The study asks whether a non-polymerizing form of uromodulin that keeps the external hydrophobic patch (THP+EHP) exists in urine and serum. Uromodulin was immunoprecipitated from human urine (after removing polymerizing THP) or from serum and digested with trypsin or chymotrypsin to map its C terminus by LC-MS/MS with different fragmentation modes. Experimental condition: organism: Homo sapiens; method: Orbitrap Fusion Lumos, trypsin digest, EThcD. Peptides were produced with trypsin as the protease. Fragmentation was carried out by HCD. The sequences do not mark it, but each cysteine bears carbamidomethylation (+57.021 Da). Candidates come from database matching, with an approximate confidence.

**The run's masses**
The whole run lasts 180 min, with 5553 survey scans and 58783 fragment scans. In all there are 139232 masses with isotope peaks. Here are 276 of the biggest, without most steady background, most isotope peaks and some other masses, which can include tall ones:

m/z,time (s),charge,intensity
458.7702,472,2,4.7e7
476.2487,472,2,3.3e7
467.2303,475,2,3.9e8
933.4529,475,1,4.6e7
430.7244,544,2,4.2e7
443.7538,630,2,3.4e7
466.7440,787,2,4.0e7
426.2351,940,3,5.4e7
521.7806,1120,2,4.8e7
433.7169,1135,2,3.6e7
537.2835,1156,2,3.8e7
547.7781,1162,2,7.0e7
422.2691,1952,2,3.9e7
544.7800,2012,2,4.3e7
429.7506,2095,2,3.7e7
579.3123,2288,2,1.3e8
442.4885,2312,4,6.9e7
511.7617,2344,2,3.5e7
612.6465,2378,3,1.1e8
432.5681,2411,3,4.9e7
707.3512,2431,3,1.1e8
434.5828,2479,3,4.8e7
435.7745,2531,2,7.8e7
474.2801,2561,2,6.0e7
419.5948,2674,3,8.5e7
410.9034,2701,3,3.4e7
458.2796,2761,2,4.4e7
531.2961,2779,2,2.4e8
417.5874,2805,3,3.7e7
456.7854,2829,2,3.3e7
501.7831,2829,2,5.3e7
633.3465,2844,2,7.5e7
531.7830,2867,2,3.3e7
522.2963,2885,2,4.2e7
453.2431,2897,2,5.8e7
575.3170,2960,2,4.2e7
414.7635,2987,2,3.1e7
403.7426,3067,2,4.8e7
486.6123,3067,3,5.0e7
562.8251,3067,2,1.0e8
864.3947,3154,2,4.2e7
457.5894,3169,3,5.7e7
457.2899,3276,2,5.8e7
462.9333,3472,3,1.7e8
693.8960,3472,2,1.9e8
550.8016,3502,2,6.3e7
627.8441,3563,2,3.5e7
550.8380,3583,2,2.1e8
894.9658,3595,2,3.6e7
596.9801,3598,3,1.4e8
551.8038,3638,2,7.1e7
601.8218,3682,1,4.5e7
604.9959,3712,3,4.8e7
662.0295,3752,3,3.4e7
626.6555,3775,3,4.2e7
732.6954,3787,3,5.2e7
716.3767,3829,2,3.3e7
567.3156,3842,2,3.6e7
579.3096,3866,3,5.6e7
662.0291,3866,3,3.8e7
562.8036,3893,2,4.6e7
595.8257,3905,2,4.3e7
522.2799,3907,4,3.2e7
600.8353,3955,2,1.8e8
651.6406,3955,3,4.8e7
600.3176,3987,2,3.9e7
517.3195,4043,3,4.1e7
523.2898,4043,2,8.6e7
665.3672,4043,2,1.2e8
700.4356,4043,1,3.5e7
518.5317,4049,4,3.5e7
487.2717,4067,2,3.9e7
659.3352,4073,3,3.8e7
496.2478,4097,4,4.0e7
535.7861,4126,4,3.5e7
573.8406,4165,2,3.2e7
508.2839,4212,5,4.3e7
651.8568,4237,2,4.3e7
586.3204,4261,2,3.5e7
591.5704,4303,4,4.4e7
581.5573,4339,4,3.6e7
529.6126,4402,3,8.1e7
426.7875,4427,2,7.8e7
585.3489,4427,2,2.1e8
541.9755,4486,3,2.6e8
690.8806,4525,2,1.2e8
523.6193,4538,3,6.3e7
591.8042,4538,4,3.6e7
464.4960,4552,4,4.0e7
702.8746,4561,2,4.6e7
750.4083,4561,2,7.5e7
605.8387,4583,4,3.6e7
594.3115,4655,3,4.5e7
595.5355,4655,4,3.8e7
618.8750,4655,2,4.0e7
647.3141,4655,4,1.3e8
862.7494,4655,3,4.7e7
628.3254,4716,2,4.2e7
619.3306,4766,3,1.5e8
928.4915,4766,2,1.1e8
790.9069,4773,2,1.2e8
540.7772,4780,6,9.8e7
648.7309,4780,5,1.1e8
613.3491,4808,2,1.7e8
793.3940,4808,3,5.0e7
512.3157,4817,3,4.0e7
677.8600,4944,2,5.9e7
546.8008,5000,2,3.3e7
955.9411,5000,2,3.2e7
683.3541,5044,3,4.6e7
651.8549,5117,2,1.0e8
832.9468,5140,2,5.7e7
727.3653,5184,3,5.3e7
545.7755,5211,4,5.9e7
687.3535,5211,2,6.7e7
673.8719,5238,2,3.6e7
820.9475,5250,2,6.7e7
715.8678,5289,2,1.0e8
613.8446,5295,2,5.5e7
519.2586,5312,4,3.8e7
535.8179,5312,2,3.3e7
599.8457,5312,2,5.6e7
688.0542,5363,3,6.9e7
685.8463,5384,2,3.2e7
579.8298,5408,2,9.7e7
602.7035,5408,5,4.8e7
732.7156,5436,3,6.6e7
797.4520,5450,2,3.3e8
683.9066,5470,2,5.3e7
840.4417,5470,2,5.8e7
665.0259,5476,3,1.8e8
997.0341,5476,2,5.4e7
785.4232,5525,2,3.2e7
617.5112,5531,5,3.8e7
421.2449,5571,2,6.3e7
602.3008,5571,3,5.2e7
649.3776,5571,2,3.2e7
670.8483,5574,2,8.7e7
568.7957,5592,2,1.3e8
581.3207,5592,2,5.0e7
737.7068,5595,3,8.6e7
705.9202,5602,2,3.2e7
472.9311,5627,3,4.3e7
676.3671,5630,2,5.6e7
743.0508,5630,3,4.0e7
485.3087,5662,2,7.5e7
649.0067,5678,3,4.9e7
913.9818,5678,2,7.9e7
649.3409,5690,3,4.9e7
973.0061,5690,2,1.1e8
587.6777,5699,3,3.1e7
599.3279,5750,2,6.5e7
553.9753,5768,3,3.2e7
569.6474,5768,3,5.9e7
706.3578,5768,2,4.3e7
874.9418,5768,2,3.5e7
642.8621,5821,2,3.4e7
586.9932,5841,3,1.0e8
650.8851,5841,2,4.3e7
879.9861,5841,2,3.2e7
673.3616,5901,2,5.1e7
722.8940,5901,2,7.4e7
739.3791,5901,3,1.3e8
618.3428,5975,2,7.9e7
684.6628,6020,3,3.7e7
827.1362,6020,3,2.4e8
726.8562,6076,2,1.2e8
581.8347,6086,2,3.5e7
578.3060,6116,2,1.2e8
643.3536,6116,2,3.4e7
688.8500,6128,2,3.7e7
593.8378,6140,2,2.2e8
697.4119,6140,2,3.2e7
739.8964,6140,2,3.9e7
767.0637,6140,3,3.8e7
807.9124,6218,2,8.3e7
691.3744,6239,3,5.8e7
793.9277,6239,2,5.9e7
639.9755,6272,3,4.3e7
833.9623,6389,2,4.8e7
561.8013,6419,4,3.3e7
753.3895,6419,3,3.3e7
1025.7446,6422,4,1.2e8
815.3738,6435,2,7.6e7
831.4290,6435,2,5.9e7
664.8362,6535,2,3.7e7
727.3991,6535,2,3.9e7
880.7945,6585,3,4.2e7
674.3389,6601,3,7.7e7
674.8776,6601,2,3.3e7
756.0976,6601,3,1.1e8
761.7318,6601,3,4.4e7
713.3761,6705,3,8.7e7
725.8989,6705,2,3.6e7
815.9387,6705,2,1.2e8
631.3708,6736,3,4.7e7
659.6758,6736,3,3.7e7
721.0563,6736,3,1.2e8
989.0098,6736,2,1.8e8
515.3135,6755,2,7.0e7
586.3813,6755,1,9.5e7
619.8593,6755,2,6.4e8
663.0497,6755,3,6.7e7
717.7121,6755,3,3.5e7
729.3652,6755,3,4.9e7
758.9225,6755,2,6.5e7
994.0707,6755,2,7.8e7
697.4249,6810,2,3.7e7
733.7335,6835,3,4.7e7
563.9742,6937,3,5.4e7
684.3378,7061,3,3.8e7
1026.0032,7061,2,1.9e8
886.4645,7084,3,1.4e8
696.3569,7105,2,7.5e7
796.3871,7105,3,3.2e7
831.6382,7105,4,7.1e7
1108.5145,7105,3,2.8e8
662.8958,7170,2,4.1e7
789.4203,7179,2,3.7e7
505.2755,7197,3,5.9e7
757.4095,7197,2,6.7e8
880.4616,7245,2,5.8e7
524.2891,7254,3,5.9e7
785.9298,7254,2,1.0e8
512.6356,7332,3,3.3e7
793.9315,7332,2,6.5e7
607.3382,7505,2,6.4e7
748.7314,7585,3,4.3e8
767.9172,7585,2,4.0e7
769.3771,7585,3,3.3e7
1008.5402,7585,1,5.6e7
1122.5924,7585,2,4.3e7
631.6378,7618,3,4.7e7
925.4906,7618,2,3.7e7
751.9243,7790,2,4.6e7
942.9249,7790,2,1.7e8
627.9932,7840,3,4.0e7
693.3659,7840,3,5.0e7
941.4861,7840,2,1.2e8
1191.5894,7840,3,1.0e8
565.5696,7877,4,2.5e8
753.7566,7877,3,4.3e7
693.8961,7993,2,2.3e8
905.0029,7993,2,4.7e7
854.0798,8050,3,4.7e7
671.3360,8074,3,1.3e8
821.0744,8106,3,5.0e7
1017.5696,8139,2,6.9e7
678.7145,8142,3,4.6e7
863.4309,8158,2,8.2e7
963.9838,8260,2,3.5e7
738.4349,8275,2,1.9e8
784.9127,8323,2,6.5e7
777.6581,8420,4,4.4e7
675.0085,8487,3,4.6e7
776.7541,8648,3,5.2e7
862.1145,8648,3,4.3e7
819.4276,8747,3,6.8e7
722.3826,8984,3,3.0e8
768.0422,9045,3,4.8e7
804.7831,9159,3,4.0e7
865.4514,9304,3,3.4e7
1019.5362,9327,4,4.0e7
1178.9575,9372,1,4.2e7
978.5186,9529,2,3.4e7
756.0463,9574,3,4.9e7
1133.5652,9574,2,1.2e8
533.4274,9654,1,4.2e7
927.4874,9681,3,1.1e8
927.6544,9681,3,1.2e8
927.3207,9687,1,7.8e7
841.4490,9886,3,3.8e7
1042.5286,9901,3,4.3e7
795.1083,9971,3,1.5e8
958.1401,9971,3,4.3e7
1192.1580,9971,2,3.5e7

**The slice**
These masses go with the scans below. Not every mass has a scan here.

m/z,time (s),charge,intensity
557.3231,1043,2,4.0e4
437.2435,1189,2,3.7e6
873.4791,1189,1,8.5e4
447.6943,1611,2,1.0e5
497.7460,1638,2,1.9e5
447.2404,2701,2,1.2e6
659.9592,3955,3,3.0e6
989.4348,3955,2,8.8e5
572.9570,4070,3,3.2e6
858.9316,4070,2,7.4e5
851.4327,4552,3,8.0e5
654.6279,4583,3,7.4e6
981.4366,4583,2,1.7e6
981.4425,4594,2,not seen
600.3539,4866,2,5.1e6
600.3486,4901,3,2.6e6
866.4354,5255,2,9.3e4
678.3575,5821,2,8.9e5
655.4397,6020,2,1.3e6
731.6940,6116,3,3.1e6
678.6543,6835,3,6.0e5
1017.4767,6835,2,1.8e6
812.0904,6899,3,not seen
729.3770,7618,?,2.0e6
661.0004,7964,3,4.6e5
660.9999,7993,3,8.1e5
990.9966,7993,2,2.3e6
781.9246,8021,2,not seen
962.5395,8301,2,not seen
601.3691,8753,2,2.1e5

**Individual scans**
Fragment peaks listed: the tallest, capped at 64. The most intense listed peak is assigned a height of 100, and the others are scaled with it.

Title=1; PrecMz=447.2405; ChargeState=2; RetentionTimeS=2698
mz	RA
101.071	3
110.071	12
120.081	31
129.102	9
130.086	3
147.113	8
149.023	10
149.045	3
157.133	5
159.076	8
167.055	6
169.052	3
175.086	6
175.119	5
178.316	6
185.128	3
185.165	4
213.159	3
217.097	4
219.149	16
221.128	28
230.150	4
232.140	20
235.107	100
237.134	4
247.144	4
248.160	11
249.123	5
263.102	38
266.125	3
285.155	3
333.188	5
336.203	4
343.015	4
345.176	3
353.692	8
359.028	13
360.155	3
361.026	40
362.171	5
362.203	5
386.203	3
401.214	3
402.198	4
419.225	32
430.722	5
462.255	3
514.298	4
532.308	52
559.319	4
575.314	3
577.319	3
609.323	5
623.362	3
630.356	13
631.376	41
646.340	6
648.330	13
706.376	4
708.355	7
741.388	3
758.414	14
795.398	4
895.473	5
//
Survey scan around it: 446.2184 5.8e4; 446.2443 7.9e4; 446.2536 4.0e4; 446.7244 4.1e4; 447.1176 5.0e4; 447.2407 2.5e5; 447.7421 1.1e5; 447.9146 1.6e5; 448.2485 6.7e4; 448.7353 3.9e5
Assignments: 120.081: imm(F), 129.102: y1-H2O, 130.086: y1-NH3, 147.113: y1, 185.165: int VL-CO, 213.159: int VL, 219.149: int FV-CO, 230.150: y2-H2O, 235.107: a2, 247.144: int FV, 248.160: y2, 263.102: b2, 285.155: int LGN, 345.176: y3-NH3, 362.171: b3, 362.203: y3, 386.203: int LGNT, 401.214: y4-H2O, 402.198: y4-NH3, 419.225: y4, 514.298: y5-H2O, 532.308: y5, 631.376: y6
Ranked matches: {"DFVLGNTK": "very high, 99%"}

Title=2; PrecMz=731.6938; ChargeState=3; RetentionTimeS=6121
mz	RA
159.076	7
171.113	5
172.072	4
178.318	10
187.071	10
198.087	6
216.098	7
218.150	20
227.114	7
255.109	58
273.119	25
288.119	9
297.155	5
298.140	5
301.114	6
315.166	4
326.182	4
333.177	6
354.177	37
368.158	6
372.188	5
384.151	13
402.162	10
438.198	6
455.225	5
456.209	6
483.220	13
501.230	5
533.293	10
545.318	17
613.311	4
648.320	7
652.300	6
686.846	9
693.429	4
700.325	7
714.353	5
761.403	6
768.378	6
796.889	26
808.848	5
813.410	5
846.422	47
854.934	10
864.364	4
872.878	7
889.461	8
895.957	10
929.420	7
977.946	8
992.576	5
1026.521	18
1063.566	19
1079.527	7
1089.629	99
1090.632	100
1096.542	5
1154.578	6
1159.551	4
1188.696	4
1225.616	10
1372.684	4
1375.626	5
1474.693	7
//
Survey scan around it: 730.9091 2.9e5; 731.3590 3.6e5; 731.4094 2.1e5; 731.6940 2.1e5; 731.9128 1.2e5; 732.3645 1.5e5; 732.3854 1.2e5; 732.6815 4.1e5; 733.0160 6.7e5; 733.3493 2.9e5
Assignments: none made
Ranked matches: no reliable match
Seems to contain ions of: GENTVVGYFAQHQLDSLDAK [z=3] - 187.071: b2, 218.150: y2, 301.114: b3, 333.177: y3, 402.162: b4, 501.230: b5, 533.293: y5, 648.320: y6, 761.403: y7, 889.461: y8, 1026.521: y9, 1154.578: y10, 1225.616: y11, 1372.684: y12

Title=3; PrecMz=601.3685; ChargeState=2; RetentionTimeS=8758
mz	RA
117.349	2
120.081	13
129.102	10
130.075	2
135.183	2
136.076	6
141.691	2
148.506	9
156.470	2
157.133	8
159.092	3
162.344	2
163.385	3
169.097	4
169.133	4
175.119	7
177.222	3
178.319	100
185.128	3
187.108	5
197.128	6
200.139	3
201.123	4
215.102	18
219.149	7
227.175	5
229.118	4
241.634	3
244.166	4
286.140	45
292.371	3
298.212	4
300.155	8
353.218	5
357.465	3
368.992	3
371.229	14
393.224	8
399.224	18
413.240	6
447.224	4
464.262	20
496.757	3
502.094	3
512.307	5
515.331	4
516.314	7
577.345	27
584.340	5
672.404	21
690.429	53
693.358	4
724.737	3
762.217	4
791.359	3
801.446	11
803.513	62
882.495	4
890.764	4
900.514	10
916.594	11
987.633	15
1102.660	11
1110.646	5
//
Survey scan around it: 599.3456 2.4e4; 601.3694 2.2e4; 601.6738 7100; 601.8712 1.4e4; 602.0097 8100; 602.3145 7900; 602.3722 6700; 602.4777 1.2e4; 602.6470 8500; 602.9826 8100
Assignments: 120.081: imm(F), 157.133: int AI-CO, 175.119: y1, 185.128: int AI, 187.108: a2, 215.102: b2, 227.175: int II, 286.140: b3, 298.212: int AII, 300.155: int DAI, 371.229: a4, 393.224: y3, 399.224: b4, 413.240: int DAII, 464.262: y4, 512.307: b5, 577.345: y5, 690.429: y6, 803.513: y7, 916.594: y8, 987.633: y9, 1102.660: y10
Ranked matches: {"VDAIILLAFAR": "very high, 99%"}

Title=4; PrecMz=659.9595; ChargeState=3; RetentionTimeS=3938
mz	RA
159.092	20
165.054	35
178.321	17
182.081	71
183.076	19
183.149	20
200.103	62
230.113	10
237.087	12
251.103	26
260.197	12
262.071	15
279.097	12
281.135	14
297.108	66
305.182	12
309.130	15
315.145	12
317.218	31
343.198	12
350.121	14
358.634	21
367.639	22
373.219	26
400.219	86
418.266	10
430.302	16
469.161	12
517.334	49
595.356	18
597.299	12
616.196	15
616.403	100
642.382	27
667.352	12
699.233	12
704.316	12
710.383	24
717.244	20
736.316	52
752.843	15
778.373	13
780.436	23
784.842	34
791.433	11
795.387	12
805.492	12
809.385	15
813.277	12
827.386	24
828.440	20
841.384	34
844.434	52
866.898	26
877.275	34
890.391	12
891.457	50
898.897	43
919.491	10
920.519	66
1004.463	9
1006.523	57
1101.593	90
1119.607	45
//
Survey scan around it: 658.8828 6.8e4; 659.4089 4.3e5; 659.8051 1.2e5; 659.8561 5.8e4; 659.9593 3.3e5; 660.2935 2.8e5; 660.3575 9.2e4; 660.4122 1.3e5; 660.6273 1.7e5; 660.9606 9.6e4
Assignments: 182.081: y1, 279.097: y2-H2O, 281.135: a4, 297.108: y2, 309.130: b4, 350.121: b7-H2O 2+, 469.161: b5, 595.356: int PIIRD, 616.196: b6, 699.233: b7-H2O, 717.244: b7, 736.316: b13 2+, 778.373: y6, 784.842: b14 2+, 813.277: b8-CH4SO, 841.384: b15 2+, 877.275: b8, 890.391: b16-NH3 2+, 891.457: y7, 898.897: b16 2+, 1101.593: y9
Ranked matches: {"GGGHCM(ox)TCPIIRDPIDY": "very high, 99%"}

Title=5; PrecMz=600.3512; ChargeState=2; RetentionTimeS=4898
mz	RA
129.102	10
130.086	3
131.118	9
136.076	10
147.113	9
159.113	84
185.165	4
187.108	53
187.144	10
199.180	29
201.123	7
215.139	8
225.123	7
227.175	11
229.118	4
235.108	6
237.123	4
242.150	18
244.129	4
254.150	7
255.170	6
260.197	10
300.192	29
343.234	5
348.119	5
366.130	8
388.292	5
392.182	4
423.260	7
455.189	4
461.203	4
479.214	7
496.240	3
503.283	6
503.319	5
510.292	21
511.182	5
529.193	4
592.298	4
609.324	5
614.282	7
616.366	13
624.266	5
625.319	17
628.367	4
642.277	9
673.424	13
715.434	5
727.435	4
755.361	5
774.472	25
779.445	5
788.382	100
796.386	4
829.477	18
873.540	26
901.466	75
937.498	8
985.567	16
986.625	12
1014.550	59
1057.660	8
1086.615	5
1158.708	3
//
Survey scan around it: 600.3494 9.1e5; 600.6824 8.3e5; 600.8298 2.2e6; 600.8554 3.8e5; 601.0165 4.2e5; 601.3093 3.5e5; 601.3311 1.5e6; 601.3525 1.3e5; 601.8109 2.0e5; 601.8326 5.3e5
Assignments: 129.102: y1-H2O, 130.086: y1-NH3, 147.113: y1, 187.144: a2, 215.139: b2, 254.150: b3-H2O, 300.192: y3-NH3, 503.283: y5, 616.366: y6, 715.434: y7, 829.477: y8, 937.498: b10-NH3, 985.567: y10, 1086.615: y11
Ranked matches: {"LTGVNVLADAVK": "very high, 99%"}

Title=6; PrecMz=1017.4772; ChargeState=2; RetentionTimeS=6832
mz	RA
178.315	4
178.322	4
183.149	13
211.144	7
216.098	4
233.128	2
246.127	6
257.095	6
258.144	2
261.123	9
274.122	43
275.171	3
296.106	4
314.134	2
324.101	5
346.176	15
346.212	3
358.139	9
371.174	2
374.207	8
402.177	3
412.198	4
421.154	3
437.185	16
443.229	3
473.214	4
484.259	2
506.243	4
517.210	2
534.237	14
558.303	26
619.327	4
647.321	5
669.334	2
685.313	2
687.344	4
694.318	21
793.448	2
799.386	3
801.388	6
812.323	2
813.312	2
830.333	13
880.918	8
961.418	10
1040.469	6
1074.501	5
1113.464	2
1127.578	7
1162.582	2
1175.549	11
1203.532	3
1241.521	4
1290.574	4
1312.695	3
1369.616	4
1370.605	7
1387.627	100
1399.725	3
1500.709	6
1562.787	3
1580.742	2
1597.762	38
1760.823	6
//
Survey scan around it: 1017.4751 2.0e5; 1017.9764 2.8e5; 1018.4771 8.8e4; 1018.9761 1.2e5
Assignments: 183.149: int PI-CO, 211.144: int PI, 233.128: int YP-CO, 246.127: a2, 258.144: y2-NH3, 261.123: int YP, 274.122: b2, 275.171: y2, 296.106: int CY-CO, 314.134: int PDT, 324.101: int CY, 374.207: int YPI, 412.198: int PWQ, 421.154: int CYP, 437.185: b3, 506.243: a4, 517.210: int LCNE, 534.237: b4, 558.303: y4, 619.327: a5, 647.321: b5, 669.334: y5-H2O, 685.313: y11-H2O 2+, 687.344: y5, 694.318: y11 2+, 799.386: y13 2+, 801.388: y6, 880.918: y14 2+, 961.418: y7, 1074.501: y8, 1175.549: y9, 1290.574: y10, 1369.616: y11-H2O, 1370.605: y11-NH3, 1387.627: y11, 1500.709: y12, 1580.742: y13-NH3, 1597.762: y13, 1760.823: y14
Ranked matches: {"ICYPIPDTLCNEPWQK": "very high, 99%"}

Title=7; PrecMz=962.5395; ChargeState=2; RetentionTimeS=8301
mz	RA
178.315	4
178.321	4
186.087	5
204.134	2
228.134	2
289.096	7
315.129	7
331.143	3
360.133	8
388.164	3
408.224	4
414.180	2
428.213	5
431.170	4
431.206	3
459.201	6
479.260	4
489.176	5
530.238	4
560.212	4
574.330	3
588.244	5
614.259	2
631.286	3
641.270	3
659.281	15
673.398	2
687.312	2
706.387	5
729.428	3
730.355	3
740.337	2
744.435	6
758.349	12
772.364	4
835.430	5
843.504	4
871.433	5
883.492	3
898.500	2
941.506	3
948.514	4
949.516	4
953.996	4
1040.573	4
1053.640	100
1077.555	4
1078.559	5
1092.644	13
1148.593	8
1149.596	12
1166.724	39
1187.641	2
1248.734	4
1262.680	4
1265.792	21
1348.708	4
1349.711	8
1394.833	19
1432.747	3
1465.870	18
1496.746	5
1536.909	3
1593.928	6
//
Assignments: 228.134: int NL, 289.096: int ACG, 331.143: b3, 360.133: int ACGA, 388.164: b4, 431.206: a5, 459.201: b5, 530.238: b6, 574.330: y5, 631.286: a7, 641.270: b7-H2O, 659.281: b7, 673.398: y6, 730.355: a8, 740.337: b8-H2O, 744.435: y7, 758.349: b8, 843.504: y8, 871.433: b9, 1053.640: y10, 1166.724: y11, 1265.792: y12, 1394.833: y13, 1465.870: y14, 1536.909: y15, 1593.928: y16
Ranked matches: {"VACGAAEVIPLVAVTNLAR": "very high, 99%"}
Probably co-isolated: NAELM(ox)SLAEIEGGIAGFGK [z=2] - 186.087: b2, 204.134: y2, 315.129: b3, 408.224: y4, 428.213: b4, 479.260: y5, 706.387: y8, 835.430: y9, 948.514: y10, 1077.555: y11, 1148.593: y12, 1348.708: y14

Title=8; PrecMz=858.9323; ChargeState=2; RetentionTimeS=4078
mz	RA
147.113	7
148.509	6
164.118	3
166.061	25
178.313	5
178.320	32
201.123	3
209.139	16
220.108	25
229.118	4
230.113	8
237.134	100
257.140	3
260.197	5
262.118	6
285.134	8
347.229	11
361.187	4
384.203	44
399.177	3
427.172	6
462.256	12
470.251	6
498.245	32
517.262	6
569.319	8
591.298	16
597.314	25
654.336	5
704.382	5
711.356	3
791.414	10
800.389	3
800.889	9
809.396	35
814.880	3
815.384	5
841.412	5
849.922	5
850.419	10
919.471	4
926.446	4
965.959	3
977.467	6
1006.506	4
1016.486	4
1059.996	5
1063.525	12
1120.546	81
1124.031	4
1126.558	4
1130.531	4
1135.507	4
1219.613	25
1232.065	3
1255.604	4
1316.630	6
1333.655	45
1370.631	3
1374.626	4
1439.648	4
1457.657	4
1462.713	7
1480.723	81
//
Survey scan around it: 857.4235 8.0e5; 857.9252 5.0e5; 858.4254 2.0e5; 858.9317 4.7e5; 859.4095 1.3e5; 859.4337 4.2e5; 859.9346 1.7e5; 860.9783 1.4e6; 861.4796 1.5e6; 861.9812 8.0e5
Assignments: 147.113: y1, 201.123: int SI, 209.139: a2, 237.134: b2, 257.140: int HF-CO, 260.197: y2, 262.118: int FN, 285.134: int HF, 347.229: y3, 361.187: int FNV, 384.203: b3, 399.177: int HFN, 462.256: y4, 470.251: a4, 498.245: b4, 569.319: a5, 591.298: y5, 597.314: b5, 654.336: b6, 704.382: y6, 711.356: b7, 791.414: y7, 800.389: y15-H2O 2+, 800.889: y15-NH3 2+, 809.396: y15 2+, 849.922: parent-H2O 2+, 850.419: parent-NH3 2+, 919.471: y8, 926.446: b9, 1006.506: y9, 1063.525: y10, 1120.546: y11, 1126.558: b11, 1219.613: y12, 1255.604: b12, 1316.630: y13-NH3, 1333.655: y13, 1370.631: b13, 1439.648: b14-H2O, 1457.657: b14, 1462.713: y14-H2O, 1480.723: y14
Ranked matches: {"VHFNVGGSQSIEDSLK": "very high, 99%"}

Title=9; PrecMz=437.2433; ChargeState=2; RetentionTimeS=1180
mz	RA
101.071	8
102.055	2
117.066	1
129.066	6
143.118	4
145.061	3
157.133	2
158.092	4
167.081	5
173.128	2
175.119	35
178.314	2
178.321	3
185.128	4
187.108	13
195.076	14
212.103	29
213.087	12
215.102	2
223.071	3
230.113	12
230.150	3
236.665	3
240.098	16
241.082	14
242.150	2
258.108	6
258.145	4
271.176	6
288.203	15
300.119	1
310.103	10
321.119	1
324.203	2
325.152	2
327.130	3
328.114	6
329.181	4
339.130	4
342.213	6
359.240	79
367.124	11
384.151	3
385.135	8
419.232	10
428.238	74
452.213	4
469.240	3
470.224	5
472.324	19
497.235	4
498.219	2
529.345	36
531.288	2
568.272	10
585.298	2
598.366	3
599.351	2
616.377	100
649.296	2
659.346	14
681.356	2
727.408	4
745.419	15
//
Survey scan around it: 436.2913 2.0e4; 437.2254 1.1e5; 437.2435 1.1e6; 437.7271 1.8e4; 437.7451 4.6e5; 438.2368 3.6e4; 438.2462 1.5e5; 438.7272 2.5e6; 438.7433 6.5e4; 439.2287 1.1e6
Assignments: 101.071: a1, 102.055: imm(E), 117.066: int SG-CO, 145.061: int SG, 157.133: int IA-CO, 158.092: y1-NH3, 175.119: y1, 185.128: int IA, 230.113: a2, 236.665: y4 2+, 240.098: b2-H2O, 241.082: b2-NH3, 242.150: int GIA, 258.108: b2, 258.145: int SGI, 271.176: y2-NH3, 288.203: y2, 327.130: b3-H2O, 328.114: b3-NH3, 329.181: int SGIA, 342.213: y3-NH3, 359.240: y3, 384.151: b4-H2O, 385.135: b4-NH3, 428.238: parent-H2O 2+, 472.324: y4, 497.235: b5-H2O, 498.219: b5-NH3, 529.345: y5, 568.272: b6-H2O, 598.366: y6-H2O, 599.351: y6-NH3, 616.377: y6, 681.356: b7-H2O, 727.408: y7-H2O, 745.419: y7
Ranked matches: {"QESGIALR": "very high, 99%"}

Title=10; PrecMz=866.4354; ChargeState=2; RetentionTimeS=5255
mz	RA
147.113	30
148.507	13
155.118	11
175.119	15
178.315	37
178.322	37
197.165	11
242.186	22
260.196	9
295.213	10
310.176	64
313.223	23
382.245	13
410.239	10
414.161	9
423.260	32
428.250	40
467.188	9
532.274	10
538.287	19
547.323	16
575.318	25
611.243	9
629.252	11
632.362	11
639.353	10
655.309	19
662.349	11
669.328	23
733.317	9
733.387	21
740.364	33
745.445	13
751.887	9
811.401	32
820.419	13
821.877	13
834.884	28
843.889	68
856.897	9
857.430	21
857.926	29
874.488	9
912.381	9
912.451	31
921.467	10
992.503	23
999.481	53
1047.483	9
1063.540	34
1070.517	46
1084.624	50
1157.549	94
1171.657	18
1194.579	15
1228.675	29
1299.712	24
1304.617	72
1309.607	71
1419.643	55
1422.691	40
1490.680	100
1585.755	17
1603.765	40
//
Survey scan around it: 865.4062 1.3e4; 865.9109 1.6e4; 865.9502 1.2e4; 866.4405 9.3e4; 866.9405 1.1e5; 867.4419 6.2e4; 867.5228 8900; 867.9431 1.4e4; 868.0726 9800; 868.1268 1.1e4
Assignments: 147.113: y1, 242.186: b2, 295.213: b3-H2O, 310.176: y2, 313.223: b3, 410.239: b4-H2O, 423.260: y3, 428.250: b4, 532.274: b11 2+, 538.287: y4, 547.323: a5, 575.318: b5, 655.309: b13 2+, 662.349: b6, 669.328: y5, 733.387: b7, 740.364: y6, 811.401: y7, 820.419: b8, 857.430: parent-H2O 2+, 857.926: parent-NH3 2+, 912.451: y8, 921.467: b9, 992.503: b10, 999.481: y9, 1063.540: b11, 1070.517: y10, 1157.549: y11, 1194.579: b12, 1304.617: y12, 1309.607: b13, 1419.643: y13, 1422.691: b14, 1490.680: y14, 1585.755: b15, 1603.765: y15
Ranked matches: {"KLADFSASTAAMDLYK": "very high, 99%"}

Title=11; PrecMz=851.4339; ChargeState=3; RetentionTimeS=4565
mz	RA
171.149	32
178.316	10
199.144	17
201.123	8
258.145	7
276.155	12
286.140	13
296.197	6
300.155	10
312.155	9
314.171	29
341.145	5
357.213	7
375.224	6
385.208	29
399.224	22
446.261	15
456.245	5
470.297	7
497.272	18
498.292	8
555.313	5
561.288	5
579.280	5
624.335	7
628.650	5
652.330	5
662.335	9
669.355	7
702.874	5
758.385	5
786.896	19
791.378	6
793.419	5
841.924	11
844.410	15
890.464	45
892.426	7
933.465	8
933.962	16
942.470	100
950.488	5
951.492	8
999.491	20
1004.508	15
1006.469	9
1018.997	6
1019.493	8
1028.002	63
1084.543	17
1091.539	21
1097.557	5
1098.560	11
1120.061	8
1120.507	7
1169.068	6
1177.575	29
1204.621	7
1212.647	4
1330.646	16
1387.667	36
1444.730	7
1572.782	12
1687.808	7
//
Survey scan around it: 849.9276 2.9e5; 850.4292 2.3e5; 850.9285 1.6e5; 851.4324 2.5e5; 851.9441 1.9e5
Assignments: 171.149: a2, 199.144: b2, 258.145: y2-H2O, 276.155: y2, 286.140: int VDA, 300.155: int DAL, 312.155: int PVD, 314.171: b3, 357.213: y3-H2O, 375.224: y3, 385.208: b4, 399.224: int VDAL, 446.261: y4, 470.297: a5, 497.272: int PVDGK, 498.292: b5, 555.313: b6, 561.288: y5, 652.330: b7-NH3, 662.335: y6, 669.355: b7, 758.385: y14 2+, 786.896: y15 2+, 791.378: y7, 844.410: y16 2+, 892.426: y8, 933.465: y18-H2O 2+, 933.962: y18-NH3 2+, 942.470: y18 2+, 999.491: y19 2+, 1006.469: y9, 1018.997: y20-H2O 2+, 1019.493: y20-NH3 2+, 1028.002: y20 2+, 1084.543: y21 2+, 1120.061: y22 2+, 1120.507: y10, 1169.068: y23-NH3 2+, 1177.575: y23 2+, 1204.621: b13-H2O, 1330.646: y12, 1387.667: y13, 1572.782: y15, 1687.808: y16
Ranked matches: {"VVDALGNPVDGKGPLNNTETDAVEK": "very high, 99%"}

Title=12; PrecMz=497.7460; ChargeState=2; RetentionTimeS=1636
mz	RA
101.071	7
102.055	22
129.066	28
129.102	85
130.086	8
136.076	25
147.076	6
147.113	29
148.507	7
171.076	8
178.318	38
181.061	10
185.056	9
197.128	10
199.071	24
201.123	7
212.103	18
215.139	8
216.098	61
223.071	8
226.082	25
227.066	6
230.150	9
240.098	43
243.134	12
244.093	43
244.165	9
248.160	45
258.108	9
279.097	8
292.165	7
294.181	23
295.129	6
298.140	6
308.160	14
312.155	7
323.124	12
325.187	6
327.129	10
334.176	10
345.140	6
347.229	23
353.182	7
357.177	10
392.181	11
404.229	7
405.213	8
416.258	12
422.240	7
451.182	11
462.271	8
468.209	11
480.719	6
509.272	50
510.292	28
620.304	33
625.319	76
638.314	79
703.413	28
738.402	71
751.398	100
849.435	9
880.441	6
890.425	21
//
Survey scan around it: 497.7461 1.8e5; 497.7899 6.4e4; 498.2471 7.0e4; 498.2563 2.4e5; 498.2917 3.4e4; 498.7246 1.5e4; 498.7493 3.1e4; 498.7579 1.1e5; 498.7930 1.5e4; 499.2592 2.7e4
Assignments: 101.071: imm(Q), 102.055: imm(E), 129.102: y1-H2O, 130.086: y1-NH3, 147.113: y1, 216.098: a2, 226.082: b2-H2O, 227.066: b2-NH3, 244.093: b2, 294.181: y2, 327.129: int ESQ-H2O, 345.140: int ESQ, 357.177: b3, 404.229: y3-H2O, 405.213: y3-NH3, 422.240: y3, 468.209: b4-H2O, 509.272: y4, 620.304: y5-H2O, 638.314: y5, 751.398: y6, 880.441: y7
Ranked matches: {"NEIESQFK": "very high, 99%"}

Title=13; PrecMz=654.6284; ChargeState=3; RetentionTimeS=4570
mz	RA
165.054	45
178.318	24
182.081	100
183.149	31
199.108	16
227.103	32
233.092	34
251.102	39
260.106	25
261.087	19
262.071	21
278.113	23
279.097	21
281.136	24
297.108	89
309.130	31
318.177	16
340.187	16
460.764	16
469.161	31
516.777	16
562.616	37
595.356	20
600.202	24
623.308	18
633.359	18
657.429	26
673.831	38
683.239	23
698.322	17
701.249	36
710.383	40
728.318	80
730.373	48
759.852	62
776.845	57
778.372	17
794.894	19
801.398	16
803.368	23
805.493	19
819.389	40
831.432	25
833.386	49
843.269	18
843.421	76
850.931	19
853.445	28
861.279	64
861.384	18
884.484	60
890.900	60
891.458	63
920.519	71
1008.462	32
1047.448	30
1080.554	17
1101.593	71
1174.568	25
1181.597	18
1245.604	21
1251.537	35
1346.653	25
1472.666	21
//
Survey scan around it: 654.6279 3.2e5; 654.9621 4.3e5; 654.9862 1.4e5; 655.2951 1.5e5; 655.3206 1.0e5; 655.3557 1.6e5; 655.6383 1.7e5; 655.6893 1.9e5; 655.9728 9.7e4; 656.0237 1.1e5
Relative to scan 4, the neutral mass is about 15.99 Da lighter. Shared peaks include that scan's b4, b5, y1, y2, y6, y7 and y9. Moved by the same mass, divided by the ion's charge: that scan's b6 to 600.202, b7 to 701.249, b8 to 861.279, b13 2+ to 728.318, b14 2+ to 776.845.
Assignments: 182.081: y1, 279.097: y2-H2O, 281.136: a4, 297.108: y2, 309.130: b4, 469.161: b5, 595.356: int PIIRD, 600.202: b6, 683.239: b7-H2O, 701.249: b7, 728.318: b13 2+, 776.845: b14 2+, 778.372: y6, 833.386: b15 2+, 843.269: b8-H2O, 861.279: b8, 890.900: b16 2+, 891.458: y7, 1101.593: y9
Ranked matches: {"GGGHCMTCPIIRDPIDY": "very high, 99%"}
Probably co-isolated: YNPELTADDLNDIDKAR [z=3] - 278.113: b2, 831.432: y7, 1174.568: y10, 1245.604: y11, 1346.653: y12

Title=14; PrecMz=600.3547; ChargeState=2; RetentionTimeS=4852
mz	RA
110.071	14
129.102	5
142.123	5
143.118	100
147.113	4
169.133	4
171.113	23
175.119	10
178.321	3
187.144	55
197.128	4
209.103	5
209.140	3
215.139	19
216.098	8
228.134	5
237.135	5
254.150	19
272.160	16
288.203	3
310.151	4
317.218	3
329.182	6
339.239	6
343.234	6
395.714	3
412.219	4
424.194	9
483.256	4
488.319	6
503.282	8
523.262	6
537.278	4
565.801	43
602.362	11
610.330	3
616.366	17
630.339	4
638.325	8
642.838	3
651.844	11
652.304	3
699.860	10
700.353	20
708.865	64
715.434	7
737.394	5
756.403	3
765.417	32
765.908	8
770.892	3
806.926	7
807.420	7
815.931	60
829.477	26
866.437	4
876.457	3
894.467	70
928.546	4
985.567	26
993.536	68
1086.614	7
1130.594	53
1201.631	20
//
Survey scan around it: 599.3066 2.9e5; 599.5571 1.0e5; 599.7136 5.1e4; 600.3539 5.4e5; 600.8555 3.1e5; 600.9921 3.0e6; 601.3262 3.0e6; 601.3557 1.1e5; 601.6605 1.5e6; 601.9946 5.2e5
The same precursor as scan 5. Shared peaks include scan 5's b2, y1, y5, y6, y7, y8, y10 and y11.
Assignments: 129.102: y1-H2O, 147.113: y1, 187.144: a2, 197.128: b2-H2O, 215.139: b2, 254.150: b3-H2O, 272.160: b3, 317.218: y3, 503.282: y5, 616.366: y6, 715.434: y7, 829.477: y8, 928.546: y9, 985.567: y10, 1086.614: y11
Ranked matches: {"LTGVNVLADAVK": "very high, 99%"}

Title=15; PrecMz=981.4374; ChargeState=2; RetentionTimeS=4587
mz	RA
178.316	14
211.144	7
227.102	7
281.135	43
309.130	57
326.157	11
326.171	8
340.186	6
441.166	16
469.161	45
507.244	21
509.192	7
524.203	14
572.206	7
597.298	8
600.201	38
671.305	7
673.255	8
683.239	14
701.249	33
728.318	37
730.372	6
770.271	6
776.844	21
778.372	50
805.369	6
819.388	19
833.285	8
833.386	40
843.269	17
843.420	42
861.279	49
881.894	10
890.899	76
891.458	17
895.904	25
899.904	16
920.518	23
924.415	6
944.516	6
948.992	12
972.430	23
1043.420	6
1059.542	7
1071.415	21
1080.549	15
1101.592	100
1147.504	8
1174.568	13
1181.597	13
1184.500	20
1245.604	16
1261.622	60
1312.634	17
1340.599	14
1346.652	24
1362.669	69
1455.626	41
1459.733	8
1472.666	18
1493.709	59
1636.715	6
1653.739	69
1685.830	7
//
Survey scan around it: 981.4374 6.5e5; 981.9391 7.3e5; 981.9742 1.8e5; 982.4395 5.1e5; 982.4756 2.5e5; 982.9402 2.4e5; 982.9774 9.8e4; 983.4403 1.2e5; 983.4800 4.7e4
Same neutral mass as scan 13, at another charge and at about the same time. Recurring here: scan 13's b8, b13 2+, b14 2+, b15 2+, b16 2+, y6, y7 and y9.
Assignments: 211.144: int PI, 281.135: a4, 309.130: b4, 326.171: int DPI, 441.166: a5, 469.161: b5, 507.244: y4, 572.206: a6, 600.201: b6, 673.255: a7, 683.239: b7-H2O, 701.249: b7, 728.318: b13 2+, 776.844: b14 2+, 778.372: y6, 833.285: a8, 833.386: b15 2+, 843.269: b8-H2O, 861.279: b8, 881.894: b16-H2O 2+, 890.899: b16 2+, 891.458: y7, 895.904: y14 2+, 924.415: y15 2+, 972.430: parent-H2O 2+, 1043.420: a10, 1071.415: b10, 1101.592: y9, 1184.500: b11, 1261.622: y10, 1340.599: b12, 1362.669: y11, 1455.626: b13, 1493.709: y12, 1636.715: y13-NH3, 1653.739: y13
Ranked matches: {"GGGHCMTCPIIRDPIDY": "very high, 99%"}

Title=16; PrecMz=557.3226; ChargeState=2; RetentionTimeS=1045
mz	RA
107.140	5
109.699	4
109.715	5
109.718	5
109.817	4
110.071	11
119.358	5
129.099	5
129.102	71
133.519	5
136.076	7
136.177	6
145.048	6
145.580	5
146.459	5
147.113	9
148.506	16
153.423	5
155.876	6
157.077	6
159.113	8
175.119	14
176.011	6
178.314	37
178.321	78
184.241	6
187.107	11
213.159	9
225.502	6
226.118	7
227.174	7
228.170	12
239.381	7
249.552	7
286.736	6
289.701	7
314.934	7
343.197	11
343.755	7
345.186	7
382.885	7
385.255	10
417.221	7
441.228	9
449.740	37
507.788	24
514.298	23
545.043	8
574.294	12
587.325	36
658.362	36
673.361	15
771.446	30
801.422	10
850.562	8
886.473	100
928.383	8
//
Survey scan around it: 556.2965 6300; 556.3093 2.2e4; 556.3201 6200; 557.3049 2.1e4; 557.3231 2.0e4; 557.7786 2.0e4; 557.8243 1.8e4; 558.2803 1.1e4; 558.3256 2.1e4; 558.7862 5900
Assignments: 175.119: y1, 228.170: b2, 343.197: b3, 417.221: y3, 507.788: y9 2+, 587.325: y5, 658.362: y6, 771.446: y7, 886.473: y8
Ranked matches: {"VKDLAGLNQR": "very high, 99%"}

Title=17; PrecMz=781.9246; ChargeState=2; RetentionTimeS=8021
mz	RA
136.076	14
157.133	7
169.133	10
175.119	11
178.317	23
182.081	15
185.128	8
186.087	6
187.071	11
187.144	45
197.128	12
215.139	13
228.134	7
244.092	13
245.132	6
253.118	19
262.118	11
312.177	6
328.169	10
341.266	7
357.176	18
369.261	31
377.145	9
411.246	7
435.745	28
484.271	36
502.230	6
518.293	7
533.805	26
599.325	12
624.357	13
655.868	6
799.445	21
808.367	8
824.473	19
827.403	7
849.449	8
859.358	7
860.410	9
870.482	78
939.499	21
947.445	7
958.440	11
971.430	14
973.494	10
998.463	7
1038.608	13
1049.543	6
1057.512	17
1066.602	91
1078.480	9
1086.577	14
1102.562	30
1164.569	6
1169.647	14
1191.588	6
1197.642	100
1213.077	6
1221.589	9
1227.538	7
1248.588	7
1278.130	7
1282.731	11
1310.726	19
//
Assignments: none made
Ranked matches: no peptide assigned
Seems to contain ions of: TLNELLNDDAGRQQLNDIYDSLNVVHR [z=4] - 175.119: y1, 215.139: b2, 312.177: y2, 411.246: y3, 624.357: y5, 824.473: y7, 939.499: y8, 1102.562: y9

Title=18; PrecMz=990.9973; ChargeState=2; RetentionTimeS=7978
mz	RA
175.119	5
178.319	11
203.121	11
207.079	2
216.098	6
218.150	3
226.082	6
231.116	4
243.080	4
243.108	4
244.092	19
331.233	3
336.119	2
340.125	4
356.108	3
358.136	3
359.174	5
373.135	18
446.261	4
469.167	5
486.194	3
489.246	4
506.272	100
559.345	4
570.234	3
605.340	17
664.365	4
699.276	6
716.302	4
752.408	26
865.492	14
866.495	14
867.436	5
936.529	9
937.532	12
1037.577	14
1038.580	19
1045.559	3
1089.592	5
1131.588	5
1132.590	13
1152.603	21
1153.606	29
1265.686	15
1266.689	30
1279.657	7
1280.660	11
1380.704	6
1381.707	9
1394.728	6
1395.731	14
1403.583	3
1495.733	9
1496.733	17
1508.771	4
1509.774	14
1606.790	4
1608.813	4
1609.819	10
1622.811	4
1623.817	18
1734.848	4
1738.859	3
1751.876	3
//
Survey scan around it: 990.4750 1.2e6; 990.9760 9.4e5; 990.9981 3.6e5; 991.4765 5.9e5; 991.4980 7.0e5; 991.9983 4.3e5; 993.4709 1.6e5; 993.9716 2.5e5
Assignments: 175.119: y1, 203.121: a2, 216.098: int NE-CO, 226.082: int NE-H2O, 231.116: b2, 243.108: int QN, 244.092: int NE, 340.125: int NNE-H2O, 358.136: int NNE, 359.174: b3, 486.194: int QNNE, 489.246: y4-NH3, 506.272: y4, 570.234: b5-NH3, 605.340: y5, 699.276: b6-NH3, 716.302: b6, 752.408: y6, 865.492: y7, 866.495: y7 isotope, 936.529: y8, 1037.577: y9, 1152.603: y10, 1153.606: y10 isotope, 1265.686: y11, 1394.728: y12, 1508.771: y13, 1622.811: y14
Ranked matches: {"MVQNNELDTAIFVPFSR": "very high, 99%"}

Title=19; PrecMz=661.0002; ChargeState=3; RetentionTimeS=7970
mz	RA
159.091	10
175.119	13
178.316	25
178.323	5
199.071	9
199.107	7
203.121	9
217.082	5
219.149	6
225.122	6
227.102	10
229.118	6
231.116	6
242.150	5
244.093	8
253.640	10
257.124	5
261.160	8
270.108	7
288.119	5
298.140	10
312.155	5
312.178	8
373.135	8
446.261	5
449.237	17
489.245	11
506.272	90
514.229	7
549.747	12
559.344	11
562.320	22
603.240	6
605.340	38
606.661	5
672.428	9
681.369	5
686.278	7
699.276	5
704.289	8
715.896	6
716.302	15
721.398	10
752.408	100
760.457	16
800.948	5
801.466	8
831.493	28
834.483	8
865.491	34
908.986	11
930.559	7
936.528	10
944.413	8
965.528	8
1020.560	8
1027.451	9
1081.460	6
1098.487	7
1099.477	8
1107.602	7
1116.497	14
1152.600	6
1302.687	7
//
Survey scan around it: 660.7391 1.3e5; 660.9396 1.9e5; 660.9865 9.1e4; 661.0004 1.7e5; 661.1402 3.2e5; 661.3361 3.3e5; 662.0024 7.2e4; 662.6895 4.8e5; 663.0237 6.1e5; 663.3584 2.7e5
The same neutral mass as scan 18, at another charge and at about the same time. The peaks in common include scan 18's b6, y1, y4, y5, y6, y7, y8 and y10.
Assignments: 175.119: y1, 199.071: int DT-H2O, 203.121: a2, 217.082: int DT, 229.118: int LD, 231.116: b2, 244.093: int NE, 253.640: y4 2+, 261.160: int IF, 270.108: int DTA-H2O, 288.119: int DTA, 489.245: y4-NH3, 506.272: y4, 605.340: y5, 699.276: b6-NH3, 716.302: b6, 752.408: y6, 865.491: y7, 936.528: y8, 944.413: b8, 1027.451: b9-H2O, 1098.487: b10-H2O, 1099.477: b10-NH3, 1116.497: b10, 1152.600: y10
Ranked matches: {"MVQNNELDTAIFVPFSR": "very high, 99%"}

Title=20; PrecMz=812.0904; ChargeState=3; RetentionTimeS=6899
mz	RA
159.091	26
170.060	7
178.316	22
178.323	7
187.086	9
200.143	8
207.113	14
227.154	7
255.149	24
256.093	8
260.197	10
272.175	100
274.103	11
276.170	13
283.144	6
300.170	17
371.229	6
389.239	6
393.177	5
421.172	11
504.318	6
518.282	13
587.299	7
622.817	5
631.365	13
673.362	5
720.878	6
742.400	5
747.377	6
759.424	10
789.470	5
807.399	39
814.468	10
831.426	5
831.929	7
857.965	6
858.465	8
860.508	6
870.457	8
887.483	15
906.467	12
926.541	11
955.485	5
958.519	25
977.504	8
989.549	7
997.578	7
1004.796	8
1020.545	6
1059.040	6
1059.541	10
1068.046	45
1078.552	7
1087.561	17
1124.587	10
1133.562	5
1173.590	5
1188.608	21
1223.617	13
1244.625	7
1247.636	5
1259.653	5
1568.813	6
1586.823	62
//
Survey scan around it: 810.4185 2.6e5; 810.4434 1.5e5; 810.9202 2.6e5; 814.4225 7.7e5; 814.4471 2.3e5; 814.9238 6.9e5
Assignments: 159.091: imm(W), 256.093: int GSE-H2O, 260.197: y2, 272.175: a2, 274.103: int GSE, 276.170: int FK, 300.170: b2, 371.229: y3-H2O, 389.239: y3, 421.172: int GSEF, 518.282: y4, 631.365: y5, 742.400: y6-NH3, 759.424: y6, 857.965: y15 2+, 858.465: y15 2+ isotope, 870.457: y7-NH3, 887.483: y7, 958.519: y8, 1059.040: y19-H2O 2+, 1059.541: y19-NH3 2+, 1068.046: y19 2+, 1087.561: y9, 1124.587: y20 2+, 1133.562: b10, 1188.608: y10, 1568.813: y14-H2O, 1586.823: y14
Ranked matches: {"WIGSEFKPSTLTEAQQLEELK": "very high, 98%"}

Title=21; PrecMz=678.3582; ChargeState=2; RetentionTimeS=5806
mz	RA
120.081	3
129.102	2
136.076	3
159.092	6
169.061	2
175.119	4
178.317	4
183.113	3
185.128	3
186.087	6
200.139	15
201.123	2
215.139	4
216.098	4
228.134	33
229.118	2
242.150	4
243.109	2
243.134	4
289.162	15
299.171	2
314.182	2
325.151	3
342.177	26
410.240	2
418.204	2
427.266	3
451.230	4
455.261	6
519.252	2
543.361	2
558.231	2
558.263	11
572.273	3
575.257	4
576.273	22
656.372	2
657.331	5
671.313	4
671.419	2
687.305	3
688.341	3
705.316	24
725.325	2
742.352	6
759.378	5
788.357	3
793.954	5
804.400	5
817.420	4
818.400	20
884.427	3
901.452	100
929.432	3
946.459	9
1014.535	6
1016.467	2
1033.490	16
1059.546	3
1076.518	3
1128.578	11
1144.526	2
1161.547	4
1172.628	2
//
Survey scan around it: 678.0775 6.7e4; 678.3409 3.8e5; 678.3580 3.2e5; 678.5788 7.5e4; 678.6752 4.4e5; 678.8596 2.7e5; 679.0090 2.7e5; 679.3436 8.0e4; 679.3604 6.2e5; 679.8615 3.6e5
Assignments: 120.081: imm(F), 175.119: y1, 200.139: a2, 228.134: b2, 289.162: y2, 314.182: a3, 325.151: b3-NH3, 342.177: b3, 427.266: a4, 451.230: y8 2+, 455.261: b4, 558.263: y5, 657.331: y6, 804.400: y7, 884.427: y8-NH3, 901.452: y8, 1014.535: y9, 1128.578: y10
Ranked matches: {"NLNIPFVGPDNR": "very high, 99%"}
Probably co-isolated: ANQNFLALQSQLEGTENR [z=3] - 186.087: b2, 418.204: y3, 519.252: y4, 575.257: b5, 576.273: y5, 688.341: b6, 705.316: y6, 759.378: b7, 818.400: y7, 946.459: y8, 1033.490: y9, 1161.547: y10

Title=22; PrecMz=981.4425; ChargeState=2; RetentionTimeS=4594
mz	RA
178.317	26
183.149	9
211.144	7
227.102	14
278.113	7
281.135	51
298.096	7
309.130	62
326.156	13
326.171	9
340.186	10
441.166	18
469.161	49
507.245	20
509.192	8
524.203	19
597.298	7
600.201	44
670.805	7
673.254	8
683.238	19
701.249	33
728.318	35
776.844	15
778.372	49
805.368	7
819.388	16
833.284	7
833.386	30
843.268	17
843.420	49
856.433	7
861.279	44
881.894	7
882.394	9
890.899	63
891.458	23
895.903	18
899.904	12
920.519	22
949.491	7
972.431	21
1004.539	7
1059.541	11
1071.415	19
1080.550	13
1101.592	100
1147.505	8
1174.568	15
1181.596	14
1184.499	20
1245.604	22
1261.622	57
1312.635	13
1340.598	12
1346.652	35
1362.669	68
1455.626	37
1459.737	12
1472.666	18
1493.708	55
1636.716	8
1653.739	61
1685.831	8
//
Same neutral mass as scan 13, in a different charge state and at about the same time. Shared peaks include that scan's b8, b13 2+, b14 2+, b15 2+, b16 2+, y6, y7 and y9.
Assignments: 183.149: int PI-CO, 211.144: int PI, 281.135: a4, 298.096: int HC, 309.130: b4, 326.171: int DPI, 441.166: a5, 469.161: b5, 507.245: y4, 600.201: b6, 670.805: b12 2+, 673.254: a7, 683.238: b7-H2O, 701.249: b7, 728.318: b13 2+, 776.844: b14 2+, 778.372: y6, 833.284: a8, 833.386: b15 2+, 843.268: b8-H2O, 861.279: b8, 881.894: b16-H2O 2+, 882.394: b16-NH3 2+, 890.899: b16 2+, 891.458: y7, 895.903: y14 2+, 972.431: parent-H2O 2+, 1004.539: y8, 1071.415: b10, 1101.592: y9, 1184.499: b11, 1261.622: y10, 1340.598: b12, 1362.669: y11, 1455.626: b13, 1493.708: y12, 1636.716: y13-NH3, 1653.739: y13
Ranked matches: {"GGGHCMTCPIIRDPIDY": "very high, 99%"}

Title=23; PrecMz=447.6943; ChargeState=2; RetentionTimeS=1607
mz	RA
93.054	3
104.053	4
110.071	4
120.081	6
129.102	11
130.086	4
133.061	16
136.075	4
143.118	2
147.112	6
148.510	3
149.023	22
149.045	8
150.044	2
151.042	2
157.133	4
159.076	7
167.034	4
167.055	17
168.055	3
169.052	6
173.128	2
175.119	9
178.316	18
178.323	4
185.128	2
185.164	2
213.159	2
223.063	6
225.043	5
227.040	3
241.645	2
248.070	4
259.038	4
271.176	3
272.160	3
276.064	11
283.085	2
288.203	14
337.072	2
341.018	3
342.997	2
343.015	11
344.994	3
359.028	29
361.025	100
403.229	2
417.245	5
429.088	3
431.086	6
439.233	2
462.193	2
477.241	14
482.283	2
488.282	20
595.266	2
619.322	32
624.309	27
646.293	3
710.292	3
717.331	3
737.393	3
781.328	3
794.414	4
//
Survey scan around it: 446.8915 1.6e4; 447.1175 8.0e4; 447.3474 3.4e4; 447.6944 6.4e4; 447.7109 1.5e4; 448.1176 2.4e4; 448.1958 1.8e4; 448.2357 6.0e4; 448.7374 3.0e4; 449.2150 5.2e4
Assignments: 104.053: imm(M), 175.119: y1, 248.070: a2, 271.176: y2-NH3, 276.064: b2, 288.203: y2, 417.245: y3, 488.282: y4, 619.322: y5
Ranked matches: {"DCMAEIR": "very high, 99%"}

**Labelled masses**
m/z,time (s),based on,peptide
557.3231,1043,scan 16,VKDLAGLNQR
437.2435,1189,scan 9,QESGIALR
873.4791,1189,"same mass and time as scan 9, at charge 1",QESGIALR
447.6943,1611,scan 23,DCMAEIR
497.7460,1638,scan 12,NEIESQFK
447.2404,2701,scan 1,DFVLGNTK
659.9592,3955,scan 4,GGGHCM(ox)TCPIIRDPIDY
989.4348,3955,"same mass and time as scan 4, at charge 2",GGGHCM(ox)TCPIIRDPIDY
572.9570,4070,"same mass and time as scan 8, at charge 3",VHFNVGGSQSIEDSLK
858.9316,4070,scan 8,VHFNVGGSQSIEDSLK
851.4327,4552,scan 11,VVDALGNPVDGKGPLNNTETDAVEK
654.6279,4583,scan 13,GGGHCMTCPIIRDPIDY
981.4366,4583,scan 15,GGGHCMTCPIIRDPIDY
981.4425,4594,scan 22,GGGHCMTCPIIRDPIDY
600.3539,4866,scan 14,LTGVNVLADAVK
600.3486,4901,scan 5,LTGVNVLADAVK
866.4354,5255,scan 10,KLADFSASTAAMDLYK
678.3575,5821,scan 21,NLNIPFVGPDNR
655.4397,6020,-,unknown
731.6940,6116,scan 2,unknown
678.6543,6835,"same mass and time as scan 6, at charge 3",ICYPIPDTLCNEPWQK
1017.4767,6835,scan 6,ICYPIPDTLCNEPWQK
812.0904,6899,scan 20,WIGSEFKPSTLTEAQQLEELK
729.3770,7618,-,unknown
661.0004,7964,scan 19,MVQNNELDTAIFVPFSR
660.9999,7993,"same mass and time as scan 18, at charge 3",MVQNNELDTAIFVPFSR
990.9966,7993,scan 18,MVQNNELDTAIFVPFSR
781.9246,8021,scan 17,unknown
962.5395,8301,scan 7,VACGAAEVIPLVAVTNLAR
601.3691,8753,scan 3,VDAIILLAFAR